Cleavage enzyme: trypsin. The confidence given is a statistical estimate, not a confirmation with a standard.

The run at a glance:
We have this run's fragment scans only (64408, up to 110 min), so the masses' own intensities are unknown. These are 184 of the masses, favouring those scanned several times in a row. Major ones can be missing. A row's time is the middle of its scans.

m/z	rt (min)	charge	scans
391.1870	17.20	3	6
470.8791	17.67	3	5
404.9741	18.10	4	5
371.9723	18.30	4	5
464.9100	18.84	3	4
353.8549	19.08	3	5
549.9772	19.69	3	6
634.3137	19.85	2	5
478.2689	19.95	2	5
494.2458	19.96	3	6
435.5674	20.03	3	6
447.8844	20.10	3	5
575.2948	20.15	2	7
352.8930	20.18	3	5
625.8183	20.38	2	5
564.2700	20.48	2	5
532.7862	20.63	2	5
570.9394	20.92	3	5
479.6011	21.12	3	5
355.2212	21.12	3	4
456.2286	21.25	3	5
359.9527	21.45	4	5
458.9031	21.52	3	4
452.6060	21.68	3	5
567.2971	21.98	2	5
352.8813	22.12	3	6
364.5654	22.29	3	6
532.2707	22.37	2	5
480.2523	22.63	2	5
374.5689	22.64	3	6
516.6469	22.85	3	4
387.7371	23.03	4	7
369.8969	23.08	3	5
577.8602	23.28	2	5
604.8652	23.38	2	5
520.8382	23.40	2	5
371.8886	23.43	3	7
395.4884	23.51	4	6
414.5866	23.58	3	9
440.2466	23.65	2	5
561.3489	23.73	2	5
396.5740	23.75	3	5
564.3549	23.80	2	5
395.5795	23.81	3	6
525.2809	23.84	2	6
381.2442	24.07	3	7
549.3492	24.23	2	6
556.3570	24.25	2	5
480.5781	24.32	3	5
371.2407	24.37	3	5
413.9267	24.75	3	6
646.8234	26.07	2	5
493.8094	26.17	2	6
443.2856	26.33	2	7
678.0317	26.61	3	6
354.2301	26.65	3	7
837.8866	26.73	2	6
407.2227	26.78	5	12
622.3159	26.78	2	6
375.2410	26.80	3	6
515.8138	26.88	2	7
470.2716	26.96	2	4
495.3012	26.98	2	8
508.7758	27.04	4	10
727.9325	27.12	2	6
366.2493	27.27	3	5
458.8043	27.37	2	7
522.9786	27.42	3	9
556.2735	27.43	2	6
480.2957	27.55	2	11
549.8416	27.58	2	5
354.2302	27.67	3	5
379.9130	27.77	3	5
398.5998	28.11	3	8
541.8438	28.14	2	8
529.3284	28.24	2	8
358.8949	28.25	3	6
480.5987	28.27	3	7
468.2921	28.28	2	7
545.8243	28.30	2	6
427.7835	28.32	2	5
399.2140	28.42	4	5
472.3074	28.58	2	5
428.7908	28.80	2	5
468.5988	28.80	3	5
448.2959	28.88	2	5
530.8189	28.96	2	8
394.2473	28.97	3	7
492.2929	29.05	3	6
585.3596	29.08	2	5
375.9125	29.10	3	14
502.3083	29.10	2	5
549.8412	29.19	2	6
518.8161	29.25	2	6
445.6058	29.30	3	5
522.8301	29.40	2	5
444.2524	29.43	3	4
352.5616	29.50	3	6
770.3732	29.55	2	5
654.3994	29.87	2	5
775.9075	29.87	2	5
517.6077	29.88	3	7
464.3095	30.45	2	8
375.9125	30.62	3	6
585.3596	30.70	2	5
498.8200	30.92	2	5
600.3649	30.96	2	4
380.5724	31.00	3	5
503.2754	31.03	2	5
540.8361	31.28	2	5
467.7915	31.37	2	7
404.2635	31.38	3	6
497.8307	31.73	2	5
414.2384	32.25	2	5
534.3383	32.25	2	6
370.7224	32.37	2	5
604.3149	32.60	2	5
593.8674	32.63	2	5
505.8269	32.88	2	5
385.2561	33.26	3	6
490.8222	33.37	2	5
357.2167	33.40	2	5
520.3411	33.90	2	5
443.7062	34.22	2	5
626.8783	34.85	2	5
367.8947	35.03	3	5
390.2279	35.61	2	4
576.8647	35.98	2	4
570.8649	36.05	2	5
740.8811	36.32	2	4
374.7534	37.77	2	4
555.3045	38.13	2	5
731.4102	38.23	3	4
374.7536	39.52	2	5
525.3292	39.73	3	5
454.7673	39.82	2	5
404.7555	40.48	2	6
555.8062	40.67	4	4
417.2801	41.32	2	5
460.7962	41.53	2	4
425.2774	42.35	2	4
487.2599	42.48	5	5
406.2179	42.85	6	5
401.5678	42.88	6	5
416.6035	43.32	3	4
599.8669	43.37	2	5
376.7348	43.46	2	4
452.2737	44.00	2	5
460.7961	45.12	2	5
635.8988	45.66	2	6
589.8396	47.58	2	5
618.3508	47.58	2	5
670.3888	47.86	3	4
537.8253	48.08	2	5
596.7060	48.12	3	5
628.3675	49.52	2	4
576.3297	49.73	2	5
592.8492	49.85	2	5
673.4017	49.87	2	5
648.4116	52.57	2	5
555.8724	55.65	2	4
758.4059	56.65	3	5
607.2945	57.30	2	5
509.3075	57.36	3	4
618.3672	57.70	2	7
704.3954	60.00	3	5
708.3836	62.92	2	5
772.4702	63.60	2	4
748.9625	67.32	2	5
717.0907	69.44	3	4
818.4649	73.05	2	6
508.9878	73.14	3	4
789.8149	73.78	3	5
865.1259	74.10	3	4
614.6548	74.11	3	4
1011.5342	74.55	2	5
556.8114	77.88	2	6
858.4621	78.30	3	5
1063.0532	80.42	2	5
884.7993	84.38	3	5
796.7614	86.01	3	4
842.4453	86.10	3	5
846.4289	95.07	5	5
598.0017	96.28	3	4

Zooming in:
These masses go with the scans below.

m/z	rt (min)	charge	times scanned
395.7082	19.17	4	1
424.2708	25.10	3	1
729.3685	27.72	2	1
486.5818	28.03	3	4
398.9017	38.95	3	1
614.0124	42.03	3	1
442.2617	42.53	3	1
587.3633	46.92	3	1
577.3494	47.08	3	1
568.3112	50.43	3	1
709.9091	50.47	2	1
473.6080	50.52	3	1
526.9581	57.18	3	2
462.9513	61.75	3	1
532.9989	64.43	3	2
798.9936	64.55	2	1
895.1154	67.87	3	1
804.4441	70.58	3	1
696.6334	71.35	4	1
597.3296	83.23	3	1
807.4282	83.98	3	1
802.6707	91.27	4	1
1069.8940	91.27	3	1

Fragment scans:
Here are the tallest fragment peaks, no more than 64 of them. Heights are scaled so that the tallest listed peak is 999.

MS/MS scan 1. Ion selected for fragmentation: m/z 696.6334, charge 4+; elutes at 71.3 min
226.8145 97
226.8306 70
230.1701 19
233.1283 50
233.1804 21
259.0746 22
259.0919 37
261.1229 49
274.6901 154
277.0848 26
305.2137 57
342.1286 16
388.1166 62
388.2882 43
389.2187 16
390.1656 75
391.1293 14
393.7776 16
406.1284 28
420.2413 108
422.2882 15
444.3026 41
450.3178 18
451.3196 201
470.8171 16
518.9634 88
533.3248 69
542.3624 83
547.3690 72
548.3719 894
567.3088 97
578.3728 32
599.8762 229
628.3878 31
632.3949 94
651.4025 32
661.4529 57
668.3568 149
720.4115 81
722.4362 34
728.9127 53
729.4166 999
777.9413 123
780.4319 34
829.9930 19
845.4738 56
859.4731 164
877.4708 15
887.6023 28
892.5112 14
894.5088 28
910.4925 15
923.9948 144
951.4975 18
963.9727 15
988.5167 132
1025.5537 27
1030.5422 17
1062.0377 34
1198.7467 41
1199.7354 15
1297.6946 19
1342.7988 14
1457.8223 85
Peak assignments: 451.3196: y1, 548.3719: y2, 274.6901: y2++, 661.4529: y3, 393.7776: b4++, 887.6023: b5, 444.3026: b5++, 542.3624: b7++, 1198.7467: b8, 599.8762: b8++, 628.3878: b9++, 1342.7988: b10, 1457.8223: b11, 729.4166: b11++, 777.9413: b12++, 859.4731: b13++, 923.9948: b14++, 988.5167: b15++, 1062.0377: b16++, 720.4115: b11-H2O++, 233.1283: int PY-CO, 259.0746: int EM[Oxidation]-H2O, 259.0919: int EE, 261.1229: int PY, 277.0848: int EM[Oxidation], 388.1166: int EEM[Oxidation]-H2O, 390.1656: int PYE, 406.1284: int EEM[Oxidation], 305.2137: whole tag
Rank 1: [TMTpro]-RLVITPVDGSDPYEEM[Oxidation]IPK[TMTpro] [near certain]

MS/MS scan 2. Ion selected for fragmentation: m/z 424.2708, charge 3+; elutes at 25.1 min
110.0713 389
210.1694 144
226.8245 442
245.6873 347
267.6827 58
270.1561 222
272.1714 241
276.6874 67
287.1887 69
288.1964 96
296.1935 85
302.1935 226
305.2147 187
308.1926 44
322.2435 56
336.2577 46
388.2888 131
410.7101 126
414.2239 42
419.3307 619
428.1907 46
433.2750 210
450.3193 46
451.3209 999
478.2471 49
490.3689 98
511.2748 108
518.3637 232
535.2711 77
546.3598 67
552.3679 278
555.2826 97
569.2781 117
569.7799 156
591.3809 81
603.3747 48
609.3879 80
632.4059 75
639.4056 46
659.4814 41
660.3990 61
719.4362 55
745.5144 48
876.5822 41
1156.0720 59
Peak assignments: 451.3209: y1, 552.3679: y2, 276.6874: y2++, 609.3879: y3, 267.6827: b2++, 591.3809: b3, 296.1935: b3++, 719.4362: b5, 287.1887: b3-H2O++, 305.2147: whole tag
Rank 1: K[TMTpro]TGAGTK[TMTpro] [long shot] or [TMTpro]-KTGAGTK[TMTpro] [long shot]
Localization is not certain.

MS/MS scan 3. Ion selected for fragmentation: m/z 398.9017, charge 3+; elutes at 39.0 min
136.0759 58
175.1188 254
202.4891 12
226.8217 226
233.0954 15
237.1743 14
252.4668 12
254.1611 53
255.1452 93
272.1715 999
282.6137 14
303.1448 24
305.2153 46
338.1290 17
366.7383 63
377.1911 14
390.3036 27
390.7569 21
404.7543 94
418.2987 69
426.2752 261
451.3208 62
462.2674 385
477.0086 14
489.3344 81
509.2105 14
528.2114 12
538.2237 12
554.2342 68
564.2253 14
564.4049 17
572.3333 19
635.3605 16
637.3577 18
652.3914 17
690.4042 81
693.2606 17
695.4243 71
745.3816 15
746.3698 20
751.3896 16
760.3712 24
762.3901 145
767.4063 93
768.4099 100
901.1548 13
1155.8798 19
Peak assignments: 175.1188: y1, 272.1715: y2, 418.2987: b1, 489.3344: b2, 404.7543: b4++, 462.2674: b5++, 254.1611: y2-H2O, 255.1452: y2-NH3, 760.3712: y6-NH3, 390.3036: a1, 136.0759: imm(Y), 305.2153: whole tag
Rank 1: [TMTpro]-LAYRDPR [very likely]

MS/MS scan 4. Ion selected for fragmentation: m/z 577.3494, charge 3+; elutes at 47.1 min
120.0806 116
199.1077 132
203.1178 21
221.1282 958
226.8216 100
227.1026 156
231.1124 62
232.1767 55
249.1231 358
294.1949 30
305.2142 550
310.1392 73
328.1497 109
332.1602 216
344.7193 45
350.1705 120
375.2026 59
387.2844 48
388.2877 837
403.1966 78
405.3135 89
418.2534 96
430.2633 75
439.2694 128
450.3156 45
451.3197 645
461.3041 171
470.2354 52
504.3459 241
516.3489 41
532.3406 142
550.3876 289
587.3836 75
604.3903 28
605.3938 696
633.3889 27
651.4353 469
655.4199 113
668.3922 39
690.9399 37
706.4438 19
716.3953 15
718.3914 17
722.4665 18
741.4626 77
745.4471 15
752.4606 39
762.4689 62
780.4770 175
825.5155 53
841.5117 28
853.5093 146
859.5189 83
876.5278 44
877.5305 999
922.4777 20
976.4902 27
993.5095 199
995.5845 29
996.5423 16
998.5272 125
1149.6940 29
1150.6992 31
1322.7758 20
Peak assignments: 451.3197: y1, 550.3876: y2, 651.4353: y3, 780.4770: y4, 877.5305: y5, 439.2694: y5++, 655.4199: y6++, 690.9399: y7++, 741.4626: y8++, 249.1231: b2, 350.1705: b3, 853.5093: b5, 762.4689: y4-H2O, 859.5189: y5-H2O, 430.2633: y5-H2O++, 231.1124: b2-H2O, 332.1602: b3-H2O, 403.1966: b4-H2O, 418.2534: b5-H2O++, 221.1282: a2, 825.5155: a5, 199.1077: int PE-CO, 227.1026: int PE, 310.1392: int PET-H2O, 328.1497: int PET, 504.3459: int AK[TMTpro], 587.3836: int TAK[TMTpro]-H2O, 605.3938: int TAK[TMTpro], 752.4606: int FTAK[TMTpro], 120.0806: imm(F), 305.2142: whole tag
Rank 1: TFTAK[TMTpro]PETVK[TMTpro] [near certain]

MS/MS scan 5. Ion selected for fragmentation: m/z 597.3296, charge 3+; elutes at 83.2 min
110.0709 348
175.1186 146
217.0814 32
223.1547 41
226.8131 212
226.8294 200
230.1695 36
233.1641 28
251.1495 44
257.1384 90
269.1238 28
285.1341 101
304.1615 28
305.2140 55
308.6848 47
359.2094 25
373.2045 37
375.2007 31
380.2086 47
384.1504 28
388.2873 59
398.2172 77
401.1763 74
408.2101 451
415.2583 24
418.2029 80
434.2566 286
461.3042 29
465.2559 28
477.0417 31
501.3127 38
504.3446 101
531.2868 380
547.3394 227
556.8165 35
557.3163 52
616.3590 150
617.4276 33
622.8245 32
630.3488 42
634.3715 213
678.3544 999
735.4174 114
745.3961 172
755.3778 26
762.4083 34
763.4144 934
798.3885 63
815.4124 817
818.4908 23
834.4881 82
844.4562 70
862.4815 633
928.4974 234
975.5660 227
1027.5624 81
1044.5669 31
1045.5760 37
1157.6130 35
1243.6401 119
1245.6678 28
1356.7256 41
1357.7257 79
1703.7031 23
Peak assignments: 175.1186: y1, 304.1615: y2, 418.2029: y3, 531.2868: y4, 678.3544: y5, 815.4124: y6, 408.2101: y6++, 928.4974: y7, 1027.5624: y8, 1243.6401: y10, 1356.7256: y11, 434.2566: b1, 547.3394: b2, 634.3715: b3, 763.4144: b4, 862.4815: b5, 975.5660: b6, 556.8165: b7++, 630.3488: b8++, 401.1763: y3-NH3, 257.1384: y4-H2O++, 798.3885: y6-NH3, 616.3590: b3-H2O, 745.3961: b4-H2O, 735.4174: a4, 834.4881: a5, 217.0814: int SE, 223.1547: int IH-CO, 251.1495: int IH, 285.1341: int HF, 375.2007: int FIN, 398.2172: int IHF, 110.0709: imm(H), 305.2140: whole tag
Rank 1: [TMTpro]-EISEVIHFINER [near certain]

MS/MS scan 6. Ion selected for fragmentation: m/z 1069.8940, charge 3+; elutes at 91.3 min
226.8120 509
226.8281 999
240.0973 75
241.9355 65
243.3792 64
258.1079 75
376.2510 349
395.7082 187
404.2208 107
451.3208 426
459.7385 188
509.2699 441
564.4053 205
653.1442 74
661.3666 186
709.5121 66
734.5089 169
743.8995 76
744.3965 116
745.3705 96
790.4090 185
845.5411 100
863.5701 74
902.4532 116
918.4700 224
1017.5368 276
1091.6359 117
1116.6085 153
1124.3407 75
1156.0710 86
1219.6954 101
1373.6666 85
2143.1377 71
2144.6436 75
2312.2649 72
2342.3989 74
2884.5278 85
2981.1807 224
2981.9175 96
Peak assignments: 451.3208: y1, 564.4053: y2, 734.5089: y4, 1091.6359: y7, 1219.6954: y8, 376.2510: b1, 661.3666: b4, 790.4090: b5, 918.4700: b6, 1017.5368: b7, 1116.6085: b8, 845.5411: y5-NH3, 258.1079: int ADA
Rank 1: [TMTpro]-APGMEQVVEQIMNADAQNDQGLLK[TMTpro] [very likely]

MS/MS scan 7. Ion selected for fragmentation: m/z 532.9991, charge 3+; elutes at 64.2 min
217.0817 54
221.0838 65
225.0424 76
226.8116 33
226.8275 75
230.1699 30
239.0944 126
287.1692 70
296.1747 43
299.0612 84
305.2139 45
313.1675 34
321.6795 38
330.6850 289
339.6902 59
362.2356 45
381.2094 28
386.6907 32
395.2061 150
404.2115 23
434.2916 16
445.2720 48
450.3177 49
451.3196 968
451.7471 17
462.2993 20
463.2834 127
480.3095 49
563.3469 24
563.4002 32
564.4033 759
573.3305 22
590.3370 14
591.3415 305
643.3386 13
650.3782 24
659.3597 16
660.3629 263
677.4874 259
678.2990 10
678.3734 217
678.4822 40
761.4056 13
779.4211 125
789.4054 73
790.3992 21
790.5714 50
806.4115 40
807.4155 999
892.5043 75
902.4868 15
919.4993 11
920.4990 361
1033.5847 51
Peak assignments: 451.3196: y1, 564.4033: y2, 677.4874: y3, 790.5714: y4, 362.2356: b1, 463.2834: b2, 591.3415: b3, 678.3734: b4, 807.4155: b5, 920.4990: b6, 1033.5847: b7, 434.2916: y1-NH3, 445.2720: b2-H2O, 573.3305: b3-H2O, 660.3629: b4-H2O, 789.4054: b5-H2O, 902.4868: b6-H2O, 563.3469: a3, 650.3782: a4, 779.4211: a5, 892.5043: a6, 217.0817: int SE, 305.2139: whole tag
Rank 1: [TMTpro]-GTQSELLIK[TMTpro] [near certain]

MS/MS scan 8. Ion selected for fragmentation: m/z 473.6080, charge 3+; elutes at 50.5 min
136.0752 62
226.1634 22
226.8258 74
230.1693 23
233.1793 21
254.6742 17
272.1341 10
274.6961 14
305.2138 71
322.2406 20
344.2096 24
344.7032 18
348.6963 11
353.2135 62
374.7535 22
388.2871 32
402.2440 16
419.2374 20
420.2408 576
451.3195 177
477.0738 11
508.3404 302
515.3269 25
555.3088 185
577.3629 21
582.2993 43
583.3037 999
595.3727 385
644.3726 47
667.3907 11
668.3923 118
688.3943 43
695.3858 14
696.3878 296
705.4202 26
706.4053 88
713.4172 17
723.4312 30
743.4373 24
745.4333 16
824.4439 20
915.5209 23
Peak assignments: 451.3195: y1, 226.1634: y1++, 508.3404: y2, 254.6742: y2++, 595.3727: y3, 723.4312: y4, 420.2408: b1, 583.3037: b2, 696.3878: b3, 824.4439: b4, 577.3629: y3-H2O, 705.4202: y4-H2O, 706.4053: y4-NH3, 353.2135: y4-H2O++, 555.3088: a2, 668.3923: a3, 136.0752: imm(Y), 305.2138: whole tag
Rank 1: [TMTpro]-DYLQSGK[TMTpro] [near certain]

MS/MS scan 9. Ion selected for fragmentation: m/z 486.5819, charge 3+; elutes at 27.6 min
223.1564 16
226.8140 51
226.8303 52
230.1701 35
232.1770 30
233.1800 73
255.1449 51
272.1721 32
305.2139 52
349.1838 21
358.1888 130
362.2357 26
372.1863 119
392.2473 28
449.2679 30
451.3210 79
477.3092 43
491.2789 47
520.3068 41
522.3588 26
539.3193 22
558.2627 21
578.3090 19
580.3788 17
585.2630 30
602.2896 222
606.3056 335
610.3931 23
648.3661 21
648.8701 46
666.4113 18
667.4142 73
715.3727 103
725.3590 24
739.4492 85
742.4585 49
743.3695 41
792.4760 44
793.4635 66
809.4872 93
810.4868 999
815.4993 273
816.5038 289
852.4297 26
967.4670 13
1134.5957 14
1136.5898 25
Peak assignments: 272.1721: y2, 602.2896: y5, 715.3727: y6, 358.1888: y6++, 852.4297: y7, 967.4670: y8, 362.2357: b1, 491.2789: b2, 606.3056: b3, 743.3695: b4, 372.1863: b4++, 255.1449: y2-NH3, 585.2630: y5-NH3, 349.1838: y6-H2O++, 725.3590: b4-H2O, 578.3090: a3, 305.2139: whole tag
Rank 1: [TMTpro]-GEDHINN[Deamidated]TPR [likely] or [TMTpro]-GEDHIN[Deamidated]NTPR [long shot]
Localization is not certain.

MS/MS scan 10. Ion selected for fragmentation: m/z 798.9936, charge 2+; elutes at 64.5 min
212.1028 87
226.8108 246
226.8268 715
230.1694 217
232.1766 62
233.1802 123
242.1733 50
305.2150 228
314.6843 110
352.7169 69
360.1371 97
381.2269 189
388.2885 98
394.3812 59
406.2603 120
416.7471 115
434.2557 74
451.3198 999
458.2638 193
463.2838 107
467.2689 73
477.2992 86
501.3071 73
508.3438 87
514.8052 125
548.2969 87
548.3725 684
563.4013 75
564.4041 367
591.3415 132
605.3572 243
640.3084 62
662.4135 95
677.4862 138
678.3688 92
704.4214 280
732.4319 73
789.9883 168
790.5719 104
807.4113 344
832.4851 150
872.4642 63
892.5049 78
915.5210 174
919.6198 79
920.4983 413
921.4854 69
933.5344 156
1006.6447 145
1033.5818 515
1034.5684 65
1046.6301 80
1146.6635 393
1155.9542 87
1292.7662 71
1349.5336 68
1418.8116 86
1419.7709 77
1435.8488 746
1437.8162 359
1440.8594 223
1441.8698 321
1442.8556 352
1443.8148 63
Same neutral mass as scan 7, in a different charge state and at about the same time. Shared peaks include scan 7's b4, b5, b6, b7, y1, y2, y3 and y4.
Peak assignments: 451.3198: y1, 564.4041: y2, 677.4862: y3, 790.5719: y4, 919.6198: y5, 1006.6447: y6, 463.2838: b2, 591.3415: b3, 678.3688: b4, 807.4113: b5, 920.4983: b6, 1033.5818: b7, 1146.6635: b8, 892.5049: a6, 789.9883: prec-H2O++, 305.2150: whole tag
Rank 1: [TMTpro]-GTQSELLIK[TMTpro] [near certain]

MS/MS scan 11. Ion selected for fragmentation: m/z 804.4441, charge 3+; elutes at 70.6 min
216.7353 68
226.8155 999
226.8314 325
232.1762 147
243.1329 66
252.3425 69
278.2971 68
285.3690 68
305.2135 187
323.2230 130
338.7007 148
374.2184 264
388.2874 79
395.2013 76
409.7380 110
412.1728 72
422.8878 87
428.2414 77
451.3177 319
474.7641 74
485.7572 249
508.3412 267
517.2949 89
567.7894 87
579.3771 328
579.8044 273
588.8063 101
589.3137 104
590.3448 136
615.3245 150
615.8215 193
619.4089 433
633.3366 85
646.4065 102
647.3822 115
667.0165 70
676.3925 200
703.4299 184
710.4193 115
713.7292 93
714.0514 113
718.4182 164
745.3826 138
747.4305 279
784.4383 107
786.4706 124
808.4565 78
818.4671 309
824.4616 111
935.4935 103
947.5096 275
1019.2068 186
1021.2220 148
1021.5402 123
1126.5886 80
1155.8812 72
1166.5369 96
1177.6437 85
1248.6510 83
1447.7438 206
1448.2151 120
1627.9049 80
Peak assignments: 451.3177: y1, 508.3412: y2, 579.3771: y3, 710.4193: y4, 824.4616: y5, 676.3925: b4, 747.4305: b5, 818.4671: b6, 947.5096: b7, 935.4935: y6-NH3, 305.2135: whole tag
Rank 1: [TMTpro]-SNVAAAEQTAVLQNMAGK[TMTpro] [near certain]

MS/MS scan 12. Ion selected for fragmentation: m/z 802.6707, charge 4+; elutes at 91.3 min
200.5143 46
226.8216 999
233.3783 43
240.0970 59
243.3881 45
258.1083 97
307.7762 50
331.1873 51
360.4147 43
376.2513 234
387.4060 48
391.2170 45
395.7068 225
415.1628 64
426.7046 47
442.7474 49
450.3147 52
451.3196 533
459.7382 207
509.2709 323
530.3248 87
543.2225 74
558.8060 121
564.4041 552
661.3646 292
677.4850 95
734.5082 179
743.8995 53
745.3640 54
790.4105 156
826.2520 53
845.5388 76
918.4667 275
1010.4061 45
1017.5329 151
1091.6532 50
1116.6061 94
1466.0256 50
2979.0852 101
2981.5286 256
Same neutral mass as scan 6, in a different charge state and at about the same time. Recurring here: scan 6's b4, b5, b6, b7, b8, y1, y2 and y4.
Peak assignments: 451.3196: y1, 564.4041: y2, 677.4850: y3, 734.5082: y4, 376.2513: b1, 530.3248: b3, 661.3646: b4, 790.4105: b5, 918.4667: b6, 1017.5329: b7, 1116.6061: b8, 845.5388: y5-NH3, 240.0970: int EQ-H2O, 258.1083: int EQ, 415.1628: int PGME, 543.2225: int PGMEQ
Rank 1: [TMTpro]-APGMEQVVEQIMNADAQNDQGLLK[TMTpro] [near certain]

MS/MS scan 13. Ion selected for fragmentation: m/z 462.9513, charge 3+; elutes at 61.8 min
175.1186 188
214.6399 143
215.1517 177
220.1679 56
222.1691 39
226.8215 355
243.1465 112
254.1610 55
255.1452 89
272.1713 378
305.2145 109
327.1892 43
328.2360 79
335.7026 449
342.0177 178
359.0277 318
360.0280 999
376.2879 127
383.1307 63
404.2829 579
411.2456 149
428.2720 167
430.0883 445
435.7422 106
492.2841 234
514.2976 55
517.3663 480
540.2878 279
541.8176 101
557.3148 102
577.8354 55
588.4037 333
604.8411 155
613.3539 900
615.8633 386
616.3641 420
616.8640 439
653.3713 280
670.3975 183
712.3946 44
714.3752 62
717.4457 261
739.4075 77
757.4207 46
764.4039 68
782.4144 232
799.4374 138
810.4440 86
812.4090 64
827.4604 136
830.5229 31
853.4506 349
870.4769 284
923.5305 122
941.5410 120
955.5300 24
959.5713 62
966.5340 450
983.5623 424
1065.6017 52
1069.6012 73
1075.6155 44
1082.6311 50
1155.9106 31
Peak assignments: 175.1186: y1, 272.1713: y2, 428.2720: y3, 214.6399: y3++, 557.3148: y4, 670.3975: y5, 335.7026: y5++, 799.4374: y6, 870.4769: y7, 435.7422: y7++, 983.5623: y8, 492.2841: y8++, 404.2829: b1, 517.3663: b2, 588.4037: b3, 717.4457: b4, 830.5229: b5, 959.5713: b6, 254.1610: y2-H2O, 255.1452: y2-NH3, 411.2456: y3-NH3, 540.2878: y4-NH3, 653.3713: y5-NH3, 327.1892: y5-NH3++, 782.4144: y6-NH3, 853.4506: y7-NH3, 966.5340: y8-NH3, 376.2879: a1, 305.2145: whole tag
Rank 1: [TMTpro]-VLAELERPR [near certain]

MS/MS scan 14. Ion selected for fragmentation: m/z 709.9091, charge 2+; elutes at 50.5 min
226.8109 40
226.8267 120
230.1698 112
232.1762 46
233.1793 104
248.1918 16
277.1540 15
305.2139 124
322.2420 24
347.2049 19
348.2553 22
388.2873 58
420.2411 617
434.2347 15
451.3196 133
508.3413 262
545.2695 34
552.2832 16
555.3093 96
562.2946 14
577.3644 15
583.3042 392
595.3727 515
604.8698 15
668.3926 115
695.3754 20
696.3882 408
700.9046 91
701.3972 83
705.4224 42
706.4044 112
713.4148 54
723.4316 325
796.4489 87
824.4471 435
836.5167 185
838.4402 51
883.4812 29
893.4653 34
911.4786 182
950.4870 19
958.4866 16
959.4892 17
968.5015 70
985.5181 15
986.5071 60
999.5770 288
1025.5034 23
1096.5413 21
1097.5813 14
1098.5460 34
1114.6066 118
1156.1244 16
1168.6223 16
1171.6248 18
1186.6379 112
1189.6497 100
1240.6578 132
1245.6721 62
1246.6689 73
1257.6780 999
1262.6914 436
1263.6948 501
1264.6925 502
The same neutral mass as scan 8, in a different charge state and at about the same time. Shared peaks include that scan's b1, b2, b3, b4, y1, y2, y3 and y4.
Peak assignments: 451.3196: y1, 508.3413: y2, 595.3727: y3, 723.4316: y4, 836.5167: y5, 999.5770: y6, 420.2411: b1, 583.3042: b2, 696.3882: b3, 824.4471: b4, 911.4786: b5, 968.5015: b6, 577.3644: y3-H2O, 705.4224: y4-H2O, 706.4044: y4-NH3, 893.4653: b5-H2O, 950.4870: b6-H2O, 555.3093: a2, 668.3926: a3, 796.4489: a4, 883.4812: a5, 700.9046: prec-H2O++, 701.3972: prec-NH3++, 277.1540: int YL, 305.2139: whole tag
Rank 1: [TMTpro]-DYLQSGK[TMTpro] [near certain]

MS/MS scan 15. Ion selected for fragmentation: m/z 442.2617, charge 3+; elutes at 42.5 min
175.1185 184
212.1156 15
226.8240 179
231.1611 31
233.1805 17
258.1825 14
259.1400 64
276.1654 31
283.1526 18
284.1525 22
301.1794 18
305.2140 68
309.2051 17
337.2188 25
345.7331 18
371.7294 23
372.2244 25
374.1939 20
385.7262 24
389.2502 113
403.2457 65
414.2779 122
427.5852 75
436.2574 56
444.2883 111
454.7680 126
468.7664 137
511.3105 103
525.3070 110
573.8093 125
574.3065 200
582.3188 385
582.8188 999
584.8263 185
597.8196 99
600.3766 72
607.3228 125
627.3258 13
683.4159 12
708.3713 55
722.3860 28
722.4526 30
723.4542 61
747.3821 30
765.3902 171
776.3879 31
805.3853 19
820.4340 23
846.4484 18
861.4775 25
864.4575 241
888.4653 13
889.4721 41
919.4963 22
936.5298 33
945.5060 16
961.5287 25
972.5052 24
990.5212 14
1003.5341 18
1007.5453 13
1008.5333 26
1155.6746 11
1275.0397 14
Peak assignments: 175.1185: y1, 276.1654: y2, 389.2502: y3, 607.3228: y5, 708.3713: y6, 765.3902: y7, 864.4575: y8, 231.1611: b1++, 309.2051: b3++, 403.2457: b5++, 936.5298: b6, 468.7664: b6++, 525.3070: b7++, 259.1400: y2-NH3, 372.2244: y3-NH3, 747.3821: y7-H2O, 374.1939: y7-H2O++, 846.4484: y8-H2O, 600.3766: b3-NH3, 919.4963: b6-NH3, 436.2574: prec-H2O+++, 305.2140: whole tag
Rank 1: [TMTpro]-RVGTSMLTR [near certain]

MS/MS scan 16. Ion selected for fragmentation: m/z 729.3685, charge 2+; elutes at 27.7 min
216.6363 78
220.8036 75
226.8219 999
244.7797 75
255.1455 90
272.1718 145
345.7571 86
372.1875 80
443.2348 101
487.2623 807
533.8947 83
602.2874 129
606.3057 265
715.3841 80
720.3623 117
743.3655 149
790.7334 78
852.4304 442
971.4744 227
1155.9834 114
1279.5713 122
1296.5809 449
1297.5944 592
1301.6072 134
Peak assignments: 272.1718: y2, 487.2623: y4, 602.2874: y5, 852.4304: y7, 606.3057: b3, 743.3655: b4, 971.4744: b6, 255.1455: y2-NH3, 720.3623: prec-H2O++
Rank 1: [TMTpro]-GEDHIN[Deamidated]NTPR [near certain]

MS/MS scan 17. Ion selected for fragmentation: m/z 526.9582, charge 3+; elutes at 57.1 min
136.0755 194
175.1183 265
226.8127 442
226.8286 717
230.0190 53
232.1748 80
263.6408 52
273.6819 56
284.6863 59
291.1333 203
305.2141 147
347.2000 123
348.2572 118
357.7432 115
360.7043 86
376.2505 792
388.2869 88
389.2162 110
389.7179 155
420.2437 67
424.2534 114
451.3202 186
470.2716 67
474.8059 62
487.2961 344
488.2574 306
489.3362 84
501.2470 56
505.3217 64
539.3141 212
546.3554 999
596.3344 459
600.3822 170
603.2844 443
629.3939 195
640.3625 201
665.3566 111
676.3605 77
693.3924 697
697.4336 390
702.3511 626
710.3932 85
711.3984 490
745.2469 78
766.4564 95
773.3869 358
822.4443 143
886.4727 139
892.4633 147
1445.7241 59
Peak assignments: 175.1183: y1, 488.2574: y4, 603.2844: y5, 702.3511: y6, 773.3869: y7, 886.4727: y8, 376.2505: b1, 489.3362: b2, 546.3554: b3, 693.3924: b4, 629.3939: b4-CH4SO, 348.2572: a1, 305.2141: whole tag
Rank 1: [TMTpro]-ALGM[Oxidation]LAVDNQAR [near certain]

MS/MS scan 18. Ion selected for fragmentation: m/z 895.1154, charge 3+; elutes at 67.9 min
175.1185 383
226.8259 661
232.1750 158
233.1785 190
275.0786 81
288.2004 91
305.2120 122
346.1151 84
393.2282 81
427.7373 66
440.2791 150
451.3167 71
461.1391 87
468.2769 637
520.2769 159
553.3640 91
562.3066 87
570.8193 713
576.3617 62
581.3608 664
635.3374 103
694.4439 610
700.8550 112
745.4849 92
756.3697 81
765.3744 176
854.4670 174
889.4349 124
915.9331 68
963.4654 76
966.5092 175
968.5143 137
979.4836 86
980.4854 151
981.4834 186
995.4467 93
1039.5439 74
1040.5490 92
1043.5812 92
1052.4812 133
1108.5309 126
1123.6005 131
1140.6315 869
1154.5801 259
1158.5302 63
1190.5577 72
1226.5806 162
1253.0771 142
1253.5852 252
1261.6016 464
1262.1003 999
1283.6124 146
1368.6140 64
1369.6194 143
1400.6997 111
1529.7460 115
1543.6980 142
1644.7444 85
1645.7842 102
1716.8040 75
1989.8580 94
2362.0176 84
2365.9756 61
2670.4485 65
Peak assignments: 175.1185: y1, 1043.5812: y6, 1140.6315: y7, 570.8193: y7++, 635.3374: y8++, 1400.6997: y9, 700.8550: y9++, 1529.7460: y10, 765.3744: y10++, 1644.7444: y11, 1989.8580: y14, 995.4467: y14++, 1108.5309: y16++, 468.2769: b1, 581.3608: b2, 694.4439: b3, 854.4670: b4, 968.5143: b5, 1039.5439: b6, 1154.5801: b7, 1283.6124: b8, 1543.6980: b10, 1123.6005: y7-NH3, 562.3066: y7-NH3++, 756.3697: y10-H2O++, 440.2791: a1, 553.3640: a2, 889.4349: prec-NH3+++, 275.0786: int C[Carbamidomethyl]N, 346.1151: int C[Carbamidomethyl]NA, 461.1391: int C[Carbamidomethyl]NAD, 305.2120: whole tag, 1040.5490: b6 M+1
Rank 1: [TMTpro]-YLLC[Carbamidomethyl]NADEMEPGTYK[TMTpro]DR [near certain]

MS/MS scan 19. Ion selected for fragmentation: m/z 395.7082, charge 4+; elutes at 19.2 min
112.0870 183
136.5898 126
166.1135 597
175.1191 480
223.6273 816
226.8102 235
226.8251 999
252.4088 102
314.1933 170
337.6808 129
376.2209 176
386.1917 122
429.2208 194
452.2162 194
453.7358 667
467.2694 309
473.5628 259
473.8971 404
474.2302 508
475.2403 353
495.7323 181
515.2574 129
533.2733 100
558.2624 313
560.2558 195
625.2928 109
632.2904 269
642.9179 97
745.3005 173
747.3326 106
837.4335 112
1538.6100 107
Peak assignments: 175.1191: y1, 166.1135: y2++, 223.6273: y3++, 337.6808: y5++, 452.2162: y7++, 495.7323: y8++, 560.2558: y9++, 453.7358: b5++, 314.1933: y2-NH3, 429.2208: y3-NH3, 558.2624: y4-NH3, 386.1917: y6-NH3++, 112.0870: imm(R-NH3)
Rank 1: [TMTpro]-RESDNVEDRR [near certain]

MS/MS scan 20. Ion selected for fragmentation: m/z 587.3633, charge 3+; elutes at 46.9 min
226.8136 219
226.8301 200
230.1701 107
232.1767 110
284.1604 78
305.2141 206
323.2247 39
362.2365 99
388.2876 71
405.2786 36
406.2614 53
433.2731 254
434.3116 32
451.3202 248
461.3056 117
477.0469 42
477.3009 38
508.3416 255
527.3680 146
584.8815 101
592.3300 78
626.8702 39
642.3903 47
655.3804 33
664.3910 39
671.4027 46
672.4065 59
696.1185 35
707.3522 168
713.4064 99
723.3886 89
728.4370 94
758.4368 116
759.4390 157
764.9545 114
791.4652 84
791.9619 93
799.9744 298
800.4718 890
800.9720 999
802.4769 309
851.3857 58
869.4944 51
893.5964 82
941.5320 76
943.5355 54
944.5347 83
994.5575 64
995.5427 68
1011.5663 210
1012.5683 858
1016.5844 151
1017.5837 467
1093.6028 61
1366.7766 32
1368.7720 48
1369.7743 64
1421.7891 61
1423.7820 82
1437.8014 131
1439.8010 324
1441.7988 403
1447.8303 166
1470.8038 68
Peak assignments: 451.3202: y1, 508.3416: y2, 527.3680: y4++, 584.8815: y5++, 642.3903: y6++, 406.2614: b1, 477.3009: b2, 592.3300: b3, 707.3522: b4, 626.8702: b6++, 655.3804: b7++, 305.2141: whole tag
Rank 1: [TMTpro]-TADDLK[TMTpro]GK[TMTpro] [very likely]

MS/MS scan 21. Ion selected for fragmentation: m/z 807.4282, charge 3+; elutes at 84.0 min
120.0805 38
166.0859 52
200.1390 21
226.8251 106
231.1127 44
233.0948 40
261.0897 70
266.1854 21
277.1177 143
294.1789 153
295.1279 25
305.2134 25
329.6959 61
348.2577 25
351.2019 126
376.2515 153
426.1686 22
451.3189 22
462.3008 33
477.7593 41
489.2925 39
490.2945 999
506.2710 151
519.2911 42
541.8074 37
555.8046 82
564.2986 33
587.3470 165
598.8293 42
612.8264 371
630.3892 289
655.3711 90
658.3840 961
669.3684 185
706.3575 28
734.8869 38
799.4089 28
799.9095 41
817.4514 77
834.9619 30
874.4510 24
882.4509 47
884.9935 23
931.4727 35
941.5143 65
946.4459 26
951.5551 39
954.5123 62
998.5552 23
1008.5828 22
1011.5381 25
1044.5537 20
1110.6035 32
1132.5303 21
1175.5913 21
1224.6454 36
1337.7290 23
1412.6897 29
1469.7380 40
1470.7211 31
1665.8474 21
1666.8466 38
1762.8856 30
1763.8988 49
Peak assignments: 166.0859: y1, 295.1279: y2, 426.1686: y3, 946.4459: y8, 1412.6897: y13, 1665.8474: y16, 1762.8856: y17, 376.2515: b1, 490.2945: b2, 587.3470: b3, 658.3840: b4, 951.5551: b7, 1008.5828: b8, 834.9619: b15++, 941.5143: b17++, 277.1177: y2-H2O, 348.2577: a1, 462.3008: a2, 630.3892: a4, 233.0948: int ME-CO, 261.0897: int ME, 294.1789: int PPV, 351.2019: int PPVG, 519.2911: int PAPPVG, 120.0805: imm(F), 305.2134: whole tag, 1666.8466: y16 M+1, 1763.8988: y17 M+1
Rank 1: [TMTpro]-ANPAPPVGPALGQHGVNIMEF [near certain]

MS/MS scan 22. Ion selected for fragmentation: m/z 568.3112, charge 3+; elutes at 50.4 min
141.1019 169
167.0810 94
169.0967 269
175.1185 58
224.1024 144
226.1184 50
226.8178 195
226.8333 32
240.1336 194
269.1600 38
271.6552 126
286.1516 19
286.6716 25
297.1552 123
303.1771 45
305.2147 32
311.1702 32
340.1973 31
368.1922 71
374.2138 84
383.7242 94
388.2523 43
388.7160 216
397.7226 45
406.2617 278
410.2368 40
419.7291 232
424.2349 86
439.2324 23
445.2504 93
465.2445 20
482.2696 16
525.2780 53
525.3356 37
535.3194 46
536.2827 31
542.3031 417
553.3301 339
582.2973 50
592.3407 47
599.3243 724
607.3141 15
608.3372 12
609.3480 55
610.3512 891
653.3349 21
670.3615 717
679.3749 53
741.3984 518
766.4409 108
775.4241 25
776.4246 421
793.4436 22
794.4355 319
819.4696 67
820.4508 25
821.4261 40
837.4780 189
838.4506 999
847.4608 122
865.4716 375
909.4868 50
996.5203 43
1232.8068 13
Peak assignments: 175.1185: y1, 303.1771: y3, 374.2138: y4, 445.2504: y5, 542.3031: y6, 271.6552: y6++, 599.3243: y7, 670.3615: y8, 741.3984: y9, 838.4506: y10, 419.7291: y10++, 909.4868: y11, 996.5203: y12, 406.2617: b1, 553.3301: b2, 610.3512: b3, 794.4355: b5, 865.4716: b6, 286.1516: y3-NH3, 525.2780: y6-NH3, 582.2973: y7-NH3, 653.3349: y8-NH3, 821.4261: y10-NH3, 535.3194: b2-H2O, 592.3407: b3-H2O, 776.4246: b5-H2O, 847.4608: b6-H2O, 525.3356: a2, 766.4409: a5, 837.4780: a6, 141.1019: int AP-CO, 169.0967: int AP, 226.1184: int AGP, 240.1336: int APA, 297.1552: int PAAG, 311.1702: int APAA, 368.1922: int PAAAG, 465.2445: int PAAGPA, 305.2147: whole tag
Rank 1: [TMTpro]-TFGPSAPAAGPAAAGR [near certain]

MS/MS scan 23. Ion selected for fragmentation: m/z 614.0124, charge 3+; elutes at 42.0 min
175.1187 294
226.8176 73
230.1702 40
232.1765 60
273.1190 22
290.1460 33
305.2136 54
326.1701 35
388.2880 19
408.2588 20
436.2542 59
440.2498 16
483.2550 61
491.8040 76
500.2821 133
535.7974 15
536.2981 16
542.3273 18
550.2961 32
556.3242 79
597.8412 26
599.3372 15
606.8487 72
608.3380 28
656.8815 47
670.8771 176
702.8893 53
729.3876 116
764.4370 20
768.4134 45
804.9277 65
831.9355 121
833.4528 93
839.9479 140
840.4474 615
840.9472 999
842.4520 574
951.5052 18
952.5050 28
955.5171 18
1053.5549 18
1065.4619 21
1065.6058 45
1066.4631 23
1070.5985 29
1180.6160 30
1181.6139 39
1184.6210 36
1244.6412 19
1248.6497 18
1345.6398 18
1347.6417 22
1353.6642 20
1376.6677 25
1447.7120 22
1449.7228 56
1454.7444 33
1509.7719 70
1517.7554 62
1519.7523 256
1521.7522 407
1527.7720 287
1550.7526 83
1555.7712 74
Peak assignments: 175.1187: y1, 290.1460: y2, 500.2821: y4, 729.3876: y6, 702.8893: y9++, 436.2542: b1, 550.2961: b2, 491.8040: b3++, 556.3242: b4++, 606.8487: b5++, 670.8771: b6++, 833.4528: b9++, 273.1190: y2-NH3, 483.2550: y4-NH3, 597.8412: b5-H2O++, 408.2588: a1, 608.3380: prec-NH3+++, 326.1701: int PID, 440.2498: int TQPI, 305.2136: whole tag
Rank 1: [TMTpro]-MNK[TMTpro]ETQPIDR [near certain]

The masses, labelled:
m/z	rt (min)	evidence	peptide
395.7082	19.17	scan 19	[TMTpro]-RESDNVEDRR
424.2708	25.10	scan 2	K[TMTpro]TGAGTK[TMTpro] (only a guess)
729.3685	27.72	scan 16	[TMTpro]-GEDHIN[Deamidated]NTPR
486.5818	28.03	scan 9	[TMTpro]-GEDHINN[Deamidated]TPR (site uncertain)
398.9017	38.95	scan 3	[TMTpro]-LAYRDPR
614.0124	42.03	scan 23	[TMTpro]-MNK[TMTpro]ETQPIDR
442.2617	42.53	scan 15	[TMTpro]-RVGTSMLTR
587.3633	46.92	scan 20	[TMTpro]-TADDLK[TMTpro]GK[TMTpro]
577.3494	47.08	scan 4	TFTAK[TMTpro]PETVK[TMTpro]
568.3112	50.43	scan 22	[TMTpro]-TFGPSAPAAGPAAAGR
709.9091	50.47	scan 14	[TMTpro]-DYLQSGK[TMTpro]
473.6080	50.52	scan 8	[TMTpro]-DYLQSGK[TMTpro]
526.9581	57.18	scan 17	[TMTpro]-ALGM[Oxidation]LAVDNQAR
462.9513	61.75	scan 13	[TMTpro]-VLAELERPR
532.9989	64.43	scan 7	[TMTpro]-GTQSELLIK[TMTpro]
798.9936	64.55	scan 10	[TMTpro]-GTQSELLIK[TMTpro]
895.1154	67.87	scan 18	[TMTpro]-YLLC[Carbamidomethyl]NADEMEPGTYK[TMTpro]DR
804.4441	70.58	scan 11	[TMTpro]-SNVAAAEQTAVLQNMAGK[TMTpro]
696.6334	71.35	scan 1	[TMTpro]-RLVITPVDGSDPYEEM[Oxidation]IPK[TMTpro]
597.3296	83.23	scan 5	[TMTpro]-EISEVIHFINER
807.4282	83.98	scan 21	[TMTpro]-ANPAPPVGPALGQHGVNIMEF
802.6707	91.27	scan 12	[TMTpro]-APGMEQVVEQIMNADAQNDQGLLK[TMTpro]
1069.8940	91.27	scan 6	[TMTpro]-APGMEQVVEQIMNADAQNDQGLLK[TMTpro]